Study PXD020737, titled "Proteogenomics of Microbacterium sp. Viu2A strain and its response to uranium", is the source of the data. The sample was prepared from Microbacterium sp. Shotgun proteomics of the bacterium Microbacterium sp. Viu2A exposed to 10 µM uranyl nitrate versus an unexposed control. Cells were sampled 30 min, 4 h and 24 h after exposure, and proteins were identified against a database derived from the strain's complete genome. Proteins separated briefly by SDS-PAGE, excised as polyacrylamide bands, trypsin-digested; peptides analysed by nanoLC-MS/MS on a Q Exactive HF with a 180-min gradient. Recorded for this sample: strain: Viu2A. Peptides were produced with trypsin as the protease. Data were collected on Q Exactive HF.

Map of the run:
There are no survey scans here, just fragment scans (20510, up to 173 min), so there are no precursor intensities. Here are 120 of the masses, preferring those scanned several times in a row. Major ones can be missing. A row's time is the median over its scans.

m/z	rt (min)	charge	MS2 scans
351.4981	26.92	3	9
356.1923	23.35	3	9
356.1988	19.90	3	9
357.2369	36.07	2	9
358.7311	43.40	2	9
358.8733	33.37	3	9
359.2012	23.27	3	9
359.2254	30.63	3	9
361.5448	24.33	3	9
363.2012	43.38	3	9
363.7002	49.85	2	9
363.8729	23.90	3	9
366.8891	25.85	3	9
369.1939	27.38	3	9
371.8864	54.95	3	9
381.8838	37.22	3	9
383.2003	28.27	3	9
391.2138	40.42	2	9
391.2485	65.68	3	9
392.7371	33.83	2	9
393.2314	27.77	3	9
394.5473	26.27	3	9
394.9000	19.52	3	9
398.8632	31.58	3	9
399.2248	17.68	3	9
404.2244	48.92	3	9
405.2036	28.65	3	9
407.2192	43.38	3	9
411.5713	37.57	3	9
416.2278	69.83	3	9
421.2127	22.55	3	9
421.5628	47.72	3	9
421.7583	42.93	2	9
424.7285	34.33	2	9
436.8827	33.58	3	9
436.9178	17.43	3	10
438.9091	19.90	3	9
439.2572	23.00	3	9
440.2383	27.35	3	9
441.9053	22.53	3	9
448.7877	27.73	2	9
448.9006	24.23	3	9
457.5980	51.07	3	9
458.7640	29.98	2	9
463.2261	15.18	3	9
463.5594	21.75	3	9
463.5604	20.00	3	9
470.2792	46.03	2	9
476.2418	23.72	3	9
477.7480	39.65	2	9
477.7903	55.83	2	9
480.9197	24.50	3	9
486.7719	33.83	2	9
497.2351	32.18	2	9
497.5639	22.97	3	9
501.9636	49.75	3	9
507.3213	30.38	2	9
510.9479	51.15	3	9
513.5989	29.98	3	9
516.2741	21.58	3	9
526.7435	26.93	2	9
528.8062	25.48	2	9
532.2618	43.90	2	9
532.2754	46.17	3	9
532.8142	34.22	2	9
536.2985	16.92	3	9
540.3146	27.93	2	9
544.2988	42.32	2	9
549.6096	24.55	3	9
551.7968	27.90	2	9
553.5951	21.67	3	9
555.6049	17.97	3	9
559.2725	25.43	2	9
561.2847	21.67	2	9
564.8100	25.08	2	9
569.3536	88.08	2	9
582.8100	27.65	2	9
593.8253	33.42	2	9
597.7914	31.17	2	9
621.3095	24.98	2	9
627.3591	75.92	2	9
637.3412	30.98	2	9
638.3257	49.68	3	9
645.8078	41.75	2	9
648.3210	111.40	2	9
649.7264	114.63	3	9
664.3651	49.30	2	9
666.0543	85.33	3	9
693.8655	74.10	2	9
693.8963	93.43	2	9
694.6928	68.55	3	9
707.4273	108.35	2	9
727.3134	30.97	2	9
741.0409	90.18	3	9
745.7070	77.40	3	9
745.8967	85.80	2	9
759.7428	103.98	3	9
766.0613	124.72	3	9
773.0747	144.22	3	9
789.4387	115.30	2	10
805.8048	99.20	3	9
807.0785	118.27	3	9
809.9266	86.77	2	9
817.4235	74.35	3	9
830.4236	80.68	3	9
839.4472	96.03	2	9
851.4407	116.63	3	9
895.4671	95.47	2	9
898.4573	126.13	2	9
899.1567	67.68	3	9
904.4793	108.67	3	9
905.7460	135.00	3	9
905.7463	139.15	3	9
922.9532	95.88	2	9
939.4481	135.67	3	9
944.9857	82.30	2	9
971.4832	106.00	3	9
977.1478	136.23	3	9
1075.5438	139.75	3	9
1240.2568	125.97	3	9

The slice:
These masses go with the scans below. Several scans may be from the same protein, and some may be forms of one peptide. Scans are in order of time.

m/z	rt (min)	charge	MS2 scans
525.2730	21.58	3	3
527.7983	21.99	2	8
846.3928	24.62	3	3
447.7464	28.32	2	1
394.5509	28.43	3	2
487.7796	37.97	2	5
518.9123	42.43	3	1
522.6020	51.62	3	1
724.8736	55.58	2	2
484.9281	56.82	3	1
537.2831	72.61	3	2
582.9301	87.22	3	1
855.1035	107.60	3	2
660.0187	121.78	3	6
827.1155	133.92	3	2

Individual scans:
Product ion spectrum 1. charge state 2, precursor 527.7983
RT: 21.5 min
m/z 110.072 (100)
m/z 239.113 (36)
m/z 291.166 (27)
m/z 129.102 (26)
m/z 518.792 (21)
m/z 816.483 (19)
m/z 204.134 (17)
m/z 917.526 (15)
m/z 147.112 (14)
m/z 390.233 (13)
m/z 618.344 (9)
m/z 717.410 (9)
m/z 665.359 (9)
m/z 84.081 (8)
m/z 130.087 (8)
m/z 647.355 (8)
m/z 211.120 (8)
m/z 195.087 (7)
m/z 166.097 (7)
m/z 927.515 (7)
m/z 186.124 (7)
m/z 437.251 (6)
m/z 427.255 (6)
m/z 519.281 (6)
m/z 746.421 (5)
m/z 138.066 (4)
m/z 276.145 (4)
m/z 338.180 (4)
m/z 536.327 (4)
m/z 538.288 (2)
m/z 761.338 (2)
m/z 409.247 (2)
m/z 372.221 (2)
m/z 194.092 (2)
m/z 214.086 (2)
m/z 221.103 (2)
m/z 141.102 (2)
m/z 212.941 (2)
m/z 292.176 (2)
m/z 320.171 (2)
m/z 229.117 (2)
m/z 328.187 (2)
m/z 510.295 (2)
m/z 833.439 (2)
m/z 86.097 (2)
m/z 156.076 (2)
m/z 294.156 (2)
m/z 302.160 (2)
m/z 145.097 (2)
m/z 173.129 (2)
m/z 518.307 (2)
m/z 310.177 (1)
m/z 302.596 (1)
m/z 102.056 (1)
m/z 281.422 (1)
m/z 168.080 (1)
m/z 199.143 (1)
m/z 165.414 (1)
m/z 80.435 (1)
Assignment: HTVVVEVSGK
Confidence: 99%
Also possible: -
Ions assigned: 110.07 [immonium H], 239.11 [b2], 291.17 [y3], 129.10 [y1-H2O], 518.79 [prec-H2O++], 816.48 [y8], 204.13 [y2], 917.53 [y9], 147.11 [y1], 390.23 [y4], 618.34 [y6], 717.41 [y7], 665.36 [b6], 84.08 [immonium K-NH3], 130.09 [y1-NH3], 647.36 [b6-H2O], 211.12 [a2], 186.12 [y2-H2O], 437.25 [b4], 427.26 [int(VVVE)], 519.28 [y5], 746.42 [b7-H2O], 338.18 [b3], 536.33 [b5], 372.22 [y4-H2O], 221.10 [b2-H2O], 320.17 [b3-H2O], 229.12 [int(VE)], 328.19 [int(VVE)], 833.44 [b8-H2O], 518.31 [b5-H2O], 310.18 [int(VVE-H2O)], 102.06 [immonium E], 199.14 [int(VV)]

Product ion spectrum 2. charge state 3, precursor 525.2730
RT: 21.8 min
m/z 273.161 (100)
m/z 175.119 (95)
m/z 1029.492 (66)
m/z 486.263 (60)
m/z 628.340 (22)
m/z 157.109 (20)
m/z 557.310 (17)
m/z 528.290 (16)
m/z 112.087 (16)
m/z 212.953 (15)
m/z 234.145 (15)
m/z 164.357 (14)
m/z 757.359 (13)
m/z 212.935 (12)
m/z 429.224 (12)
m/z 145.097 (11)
Assignment: RITDAATANDVRDR
Confidence: 90%
Also possible: -
Ions assigned: 273.16 [y4++], 175.12 [y1], 1029.49 [b10], 486.26 [b4], 628.34 [b6], 157.11 [y1-H2O], 557.31 [b5], 528.29 [y4-NH3], 112.09 [immonium R-NH3], 757.36 [y6-NH3], 429.22 [y3-NH3]

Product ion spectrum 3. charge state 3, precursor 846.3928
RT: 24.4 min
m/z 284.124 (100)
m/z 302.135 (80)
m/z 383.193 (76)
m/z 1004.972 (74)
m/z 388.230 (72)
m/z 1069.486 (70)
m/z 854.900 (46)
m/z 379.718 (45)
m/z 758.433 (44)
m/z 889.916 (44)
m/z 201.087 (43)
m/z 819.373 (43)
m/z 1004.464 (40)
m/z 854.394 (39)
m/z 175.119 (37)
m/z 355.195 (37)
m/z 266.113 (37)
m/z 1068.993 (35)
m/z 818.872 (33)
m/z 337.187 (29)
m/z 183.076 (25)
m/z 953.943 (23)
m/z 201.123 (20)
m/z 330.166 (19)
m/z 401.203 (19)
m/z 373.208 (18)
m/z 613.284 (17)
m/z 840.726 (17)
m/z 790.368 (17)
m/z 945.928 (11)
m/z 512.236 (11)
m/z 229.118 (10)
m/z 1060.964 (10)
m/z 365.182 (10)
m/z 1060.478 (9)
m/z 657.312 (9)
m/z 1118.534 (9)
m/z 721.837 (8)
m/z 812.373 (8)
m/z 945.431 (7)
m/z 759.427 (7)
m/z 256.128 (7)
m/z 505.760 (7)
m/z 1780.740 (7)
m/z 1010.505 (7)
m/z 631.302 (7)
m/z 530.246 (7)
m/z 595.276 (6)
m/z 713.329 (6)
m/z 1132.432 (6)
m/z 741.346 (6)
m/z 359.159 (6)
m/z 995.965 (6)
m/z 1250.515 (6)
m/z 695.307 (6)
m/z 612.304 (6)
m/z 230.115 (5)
Assignment: EATVETQAAGHESSEHDVRDAAAR
Confidence: 99%
Also possible: -
Ions assigned: 284.12 [b3-H2O], 302.14 [b3], 383.19 [b4-H2O], 1004.97 [y19++ M+1], 388.23 [y4], 1069.49 [y20++ M+1], 854.90 [y16++ M+1], 379.72 [y7++], 758.43 [y7], 889.92 [y17++], 201.09 [b2], 819.37 [y15++ M+1], 1004.46 [y19++], 854.39 [y16++], 175.12 [y1], 1068.99 [y20++], 818.87 [y15++], 183.08 [b2-H2O], 953.94 [y18++], 201.12 [int(TV)], 330.17 [int(TVE)], 401.20 [b4], 373.21 [a4], 613.28 [b6-H2O], 840.73 [prec-NH3+++], 790.37 [y14++], 945.93 [y18-NH3++ M+1], 512.24 [b5-H2O], 229.12 [int(VE)], 1060.48 [y20-NH3++], 657.31 [y12++], 1118.53 [y21++], 721.84 [y13++], 812.37 [b8-H2O], 945.43 [y18-NH3++], 505.76 [y9++], 1010.51 [y9], 631.30 [b6], 530.25 [b5], 713.33 [y13-NH3++], 741.35 [b7-H2O], 359.16 [int(ETQ)], 995.97 [y19-NH3++], 230.12 [int(TQ)]

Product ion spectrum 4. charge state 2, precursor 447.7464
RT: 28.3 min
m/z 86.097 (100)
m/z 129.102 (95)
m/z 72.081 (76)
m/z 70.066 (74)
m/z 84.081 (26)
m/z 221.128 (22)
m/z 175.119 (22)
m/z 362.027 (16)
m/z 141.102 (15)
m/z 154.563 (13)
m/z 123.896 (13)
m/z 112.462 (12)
Assignment: KFEPFAR
Confidence: 35%
Also possible: -
Ions assigned: 70.07 [immonium P], 84.08 [immonium K-NH3], 175.12 [y1]

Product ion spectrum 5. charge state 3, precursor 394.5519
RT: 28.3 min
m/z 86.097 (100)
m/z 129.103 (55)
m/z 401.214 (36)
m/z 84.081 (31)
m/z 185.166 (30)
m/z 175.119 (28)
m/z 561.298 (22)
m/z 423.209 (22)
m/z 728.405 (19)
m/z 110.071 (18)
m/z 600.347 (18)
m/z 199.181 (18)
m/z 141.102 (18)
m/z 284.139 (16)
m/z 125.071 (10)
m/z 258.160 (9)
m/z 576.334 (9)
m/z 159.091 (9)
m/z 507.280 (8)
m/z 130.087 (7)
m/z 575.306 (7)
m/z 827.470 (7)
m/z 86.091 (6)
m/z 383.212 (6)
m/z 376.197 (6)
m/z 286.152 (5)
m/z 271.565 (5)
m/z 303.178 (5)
Assignment: APWVQAKPER
Confidence: 99%
Also possible: -
Ions assigned: 401.21 [y3], 84.08 [immonium K-NH3], 175.12 [y1], 728.41 [y6], 600.35 [y5], 141.10 [a2], 159.09 [immonium W], 507.28 [y8++], 827.47 [y7], 286.15 [y2-H2O]

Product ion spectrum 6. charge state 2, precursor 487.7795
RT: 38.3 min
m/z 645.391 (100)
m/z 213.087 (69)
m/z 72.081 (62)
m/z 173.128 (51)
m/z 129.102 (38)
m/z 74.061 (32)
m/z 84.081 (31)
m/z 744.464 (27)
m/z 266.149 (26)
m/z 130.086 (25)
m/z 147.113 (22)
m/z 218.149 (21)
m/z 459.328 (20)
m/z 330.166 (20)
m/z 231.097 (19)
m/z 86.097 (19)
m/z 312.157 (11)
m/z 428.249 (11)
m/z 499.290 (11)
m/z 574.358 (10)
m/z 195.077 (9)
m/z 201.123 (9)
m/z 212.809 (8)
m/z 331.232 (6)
Assignment: [Acetyl]-STVADKLAK
Confidence: 99%
Also possible: -
Ions assigned: 645.39 [y6], 213.09 [b2-H2O], 72.08 [immonium V], 129.10 [y1-H2O], 74.06 [immonium T], 84.08 [immonium K-NH3], 744.46 [y7], 130.09 [y1-NH3], 147.11 [y1], 218.15 [y2], 459.33 [y4], 330.17 [b3], 231.10 [b2], 86.10 [immonium L/I], 312.16 [b3-H2O], 428.25 [int(ADKL)], 574.36 [y5], 201.12 [y2-NH3], 331.23 [y3]

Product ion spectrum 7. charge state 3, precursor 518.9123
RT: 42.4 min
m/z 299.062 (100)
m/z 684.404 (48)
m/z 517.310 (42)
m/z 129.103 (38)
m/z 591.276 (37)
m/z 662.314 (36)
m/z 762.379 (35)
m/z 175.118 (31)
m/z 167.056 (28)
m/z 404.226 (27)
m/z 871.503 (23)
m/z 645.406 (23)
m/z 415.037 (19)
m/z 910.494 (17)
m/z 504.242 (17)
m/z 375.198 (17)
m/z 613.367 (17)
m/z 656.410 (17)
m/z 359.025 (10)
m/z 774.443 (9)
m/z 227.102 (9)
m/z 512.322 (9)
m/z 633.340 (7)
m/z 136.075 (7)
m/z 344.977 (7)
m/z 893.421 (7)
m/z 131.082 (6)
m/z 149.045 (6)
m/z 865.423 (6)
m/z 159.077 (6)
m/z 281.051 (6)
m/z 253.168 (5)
Assignment: LARYEEMASEAER
Confidence: 99%
Also possible: -
Ions assigned: 591.28 [y5], 662.31 [y6], 762.38 [b6], 175.12 [y1], 504.24 [y4], 375.20 [y3], 633.34 [b5], 136.08 [immonium Y], 893.42 [b7], 865.42 [a7]
Further peaks fit a co-eluting peptide: LRLETAPEKLTQR [z=3] - 404.23 [y3], 512.32 [b4], 517.31 [y4], 613.37 [b5], 645.41 [y5], 684.40 [b6], 871.50 [y7]

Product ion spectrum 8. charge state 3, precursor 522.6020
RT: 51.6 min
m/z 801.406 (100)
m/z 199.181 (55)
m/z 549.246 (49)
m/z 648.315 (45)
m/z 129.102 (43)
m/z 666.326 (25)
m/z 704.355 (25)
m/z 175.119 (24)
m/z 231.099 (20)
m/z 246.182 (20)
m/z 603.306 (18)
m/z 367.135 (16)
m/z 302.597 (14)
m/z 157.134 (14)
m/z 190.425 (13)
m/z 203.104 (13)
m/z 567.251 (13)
Assignment: GGHDVTVVPTEDALR
Confidence: 99%
Also possible: -
Ions assigned: 801.41 [y7], 549.25 [b6-H2O], 648.32 [b7-H2O], 666.33 [b7], 704.36 [y6], 175.12 [y1], 231.10 [int(TE)], 603.31 [y5], 367.14 [b4], 203.10 [int(TE-CO)], 567.25 [b6]

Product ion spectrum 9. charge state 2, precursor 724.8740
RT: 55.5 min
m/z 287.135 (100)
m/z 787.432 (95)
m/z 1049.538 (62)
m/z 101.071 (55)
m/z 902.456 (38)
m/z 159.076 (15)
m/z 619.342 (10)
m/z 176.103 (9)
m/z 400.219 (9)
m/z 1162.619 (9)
Assignment: TGQIFDPATGQVSK
Confidence: 90%
Also possible: -
Ions assigned: 287.14 [b3], 787.43 [y8], 1049.54 [y10], 101.07 [immonium Q], 902.46 [y9], 159.08 [b2], 619.34 [y6], 400.22 [b4], 1162.62 [y11]

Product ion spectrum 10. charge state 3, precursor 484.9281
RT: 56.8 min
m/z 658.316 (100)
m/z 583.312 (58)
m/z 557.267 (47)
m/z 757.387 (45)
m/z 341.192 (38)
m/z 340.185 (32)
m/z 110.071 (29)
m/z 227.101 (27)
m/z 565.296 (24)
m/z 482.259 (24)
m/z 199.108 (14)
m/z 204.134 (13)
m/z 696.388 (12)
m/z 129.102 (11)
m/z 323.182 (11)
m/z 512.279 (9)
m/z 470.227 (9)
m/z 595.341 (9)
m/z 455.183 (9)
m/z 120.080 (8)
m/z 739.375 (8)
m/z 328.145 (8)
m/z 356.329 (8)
Assignment: TPELAAIVTSEHGK
Confidence: 99%
Also possible: -
Ions assigned: 658.32 [y6], 583.31 [b6], 557.27 [y5], 757.39 [y7], 341.19 [y3], 340.19 [int(PEL)], 110.07 [immonium H], 227.10 [int(PE)], 565.30 [b6-H2O], 482.26 [int(PELAA)], 199.11 [b2], 204.13 [y2], 696.39 [b7], 129.10 [y1-H2O], 323.18 [y3-H2O], 512.28 [b5], 470.23 [y4], 595.34 [int(PELAAI)], 739.38 [y7-H2O], 328.15 [b3]

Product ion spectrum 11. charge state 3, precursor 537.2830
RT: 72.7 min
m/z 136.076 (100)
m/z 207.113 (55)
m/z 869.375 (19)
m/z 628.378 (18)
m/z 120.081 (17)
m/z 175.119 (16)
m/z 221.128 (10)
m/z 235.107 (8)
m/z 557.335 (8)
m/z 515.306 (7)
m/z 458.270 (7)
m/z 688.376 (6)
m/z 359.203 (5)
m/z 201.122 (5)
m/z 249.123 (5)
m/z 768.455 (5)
Assignment: RAYTFDDIAVVPSR
Confidence: 90%
Also possible: -
Ions assigned: 136.08 [immonium Y], 207.11 [int(AY-CO)], 869.38 [b7], 628.38 [y6], 120.08 [immonium F], 175.12 [y1], 221.13 [y4-NH3++], 235.11 [int(AY)], 557.34 [y5], 458.27 [y4], 359.20 [y3], 249.12 [int(TF)]

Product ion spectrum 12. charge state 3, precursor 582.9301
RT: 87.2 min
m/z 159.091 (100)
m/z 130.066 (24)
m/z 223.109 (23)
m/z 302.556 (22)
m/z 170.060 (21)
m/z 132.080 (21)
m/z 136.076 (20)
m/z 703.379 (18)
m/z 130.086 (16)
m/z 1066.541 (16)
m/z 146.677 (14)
Assignment: WSYEDPEHWAEGIK
Confidence: 60%
Also possible: -
Ions assigned: 159.09 [immonium W], 136.08 [immonium Y], 703.38 [y6], 130.09 [y1-NH3], 1066.54 [y9]

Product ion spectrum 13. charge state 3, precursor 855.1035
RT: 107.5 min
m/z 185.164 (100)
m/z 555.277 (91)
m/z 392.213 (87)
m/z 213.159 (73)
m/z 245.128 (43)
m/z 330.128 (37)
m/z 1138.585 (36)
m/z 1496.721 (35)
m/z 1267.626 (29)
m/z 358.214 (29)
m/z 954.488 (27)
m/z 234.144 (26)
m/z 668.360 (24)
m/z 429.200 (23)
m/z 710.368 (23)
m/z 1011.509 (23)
Assignment: LVEEAPAPFLTQEQNDLLYSASK
Confidence: 99%
Also possible: -
Ions assigned: 185.16 [a2], 555.28 [y5], 392.21 [y4], 213.16 [b2], 245.13 [int(PF)], 330.13 [int(EEA)], 1138.59 [y10], 1496.72 [y13], 1267.63 [y11], 358.21 [int(PFL)], 954.49 [b9], 234.14 [y2], 668.36 [y6], 429.20 [int(VEEA)], 710.37 [b7], 1011.51 [y18++]

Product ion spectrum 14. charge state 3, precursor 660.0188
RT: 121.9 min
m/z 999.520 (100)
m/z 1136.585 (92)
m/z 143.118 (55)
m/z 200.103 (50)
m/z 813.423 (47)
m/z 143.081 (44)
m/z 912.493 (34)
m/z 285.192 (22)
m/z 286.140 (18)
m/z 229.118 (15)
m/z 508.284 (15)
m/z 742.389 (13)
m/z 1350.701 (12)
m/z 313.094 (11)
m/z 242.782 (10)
Assignment: AAGIDLSTIHSVASFFVSR
Confidence: 99%
Also possible: -
Ions assigned: 999.52 [y9], 1136.59 [y10], 200.10 [b3], 813.42 [y7], 143.08 [b2], 912.49 [y8], 286.14 [int(GID)], 229.12 [int(ID)], 508.28 [y4], 742.39 [y6]

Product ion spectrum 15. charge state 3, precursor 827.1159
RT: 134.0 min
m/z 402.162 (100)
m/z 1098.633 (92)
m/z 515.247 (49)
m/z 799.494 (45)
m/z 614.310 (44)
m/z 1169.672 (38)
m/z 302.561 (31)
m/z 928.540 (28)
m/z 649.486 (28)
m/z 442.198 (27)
Assignment: DASGALVPASDALAAAGIEPLTLVEK
Confidence: 90%
Also possible: -
Ions assigned: 402.16 [b5], 1098.63 [y10], 515.25 [b6], 799.49 [y7], 614.31 [b7], 1169.67 [y11], 928.54 [y8]

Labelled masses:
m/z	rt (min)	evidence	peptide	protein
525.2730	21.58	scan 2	RITDAATANDVRDR	Glucose-6-phosphate dehydrogenase assembly protein OpcA (A0ACD4BA87)
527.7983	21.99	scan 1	HTVVVEVSGK	ATP-grasp domain-containing protein (A0A4Y4B6G9)
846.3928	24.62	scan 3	EATVETQAAGHESSEHDVRDAAAR	rpsQ
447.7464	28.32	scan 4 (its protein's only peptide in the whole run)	KFEPFAR (only a guess)	Bacterial mobilisation domain-containing protein (A0A147EUG1), if the peptide is right (rests on one peptide)
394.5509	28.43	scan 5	APWVQAKPER	a variant or close relative of Putative beta-ketoadipyl-CoA thiolase (A0A4Y4B8Z9)
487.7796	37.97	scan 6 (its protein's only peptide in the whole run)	[Acetyl]-STVADKLAK	Membrane protein (A0A147EZC3) (rests on one peptide)
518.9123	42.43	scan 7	LARYEEMASEAER	ettA
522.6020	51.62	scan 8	GGHDVTVVPTEDALR	coaBC
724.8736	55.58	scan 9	TGQIFDPATGQVSK	methylmalonate-semialdehyde dehydrogenase (CoA acylating) (A0AAD3X3M2)
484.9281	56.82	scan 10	TPELAAIVTSEHGK	methylmalonate-semialdehyde dehydrogenase (CoA acylating) (A0AAD3X3M2)
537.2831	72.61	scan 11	RAYTFDDIAVVPSR	GuaB3 family IMP dehydrogenase-related protein (A0ACD4BCW0)
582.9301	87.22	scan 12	WSYEDPEHWAEGIK (uncertain)	Glucose-6-phosphate dehydrogenase assembly protein OpcA (A0ACD4BA87), if the peptide is right
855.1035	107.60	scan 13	LVEEAPAPFLTQEQNDLLYSASK	ATP-grasp domain-containing protein (A0A4Y4B6G9)
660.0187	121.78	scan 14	AAGIDLSTIHSVASFFVSR	tal
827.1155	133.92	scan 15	DASGALVPASDALAAAGIEPLTLVEK	hutH

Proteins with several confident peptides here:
- Scans 1 and 13: 2 peptides of ATP-grasp domain-containing protein (F6W70_15260, A0A4Y4B6G9, Microbacterium maritypicum). These scans cover residues 240-262 and 470-479 of its 588 residues.
- Scans 9 and 10: 2 peptides of methylmalonate-semialdehyde dehydrogenase (CoA acylating) (F6W70_04280, A0AAD3X3M2, Microbacterium maritypicum). These scans cover residues 19-32 and 79-92 of its 494 residues.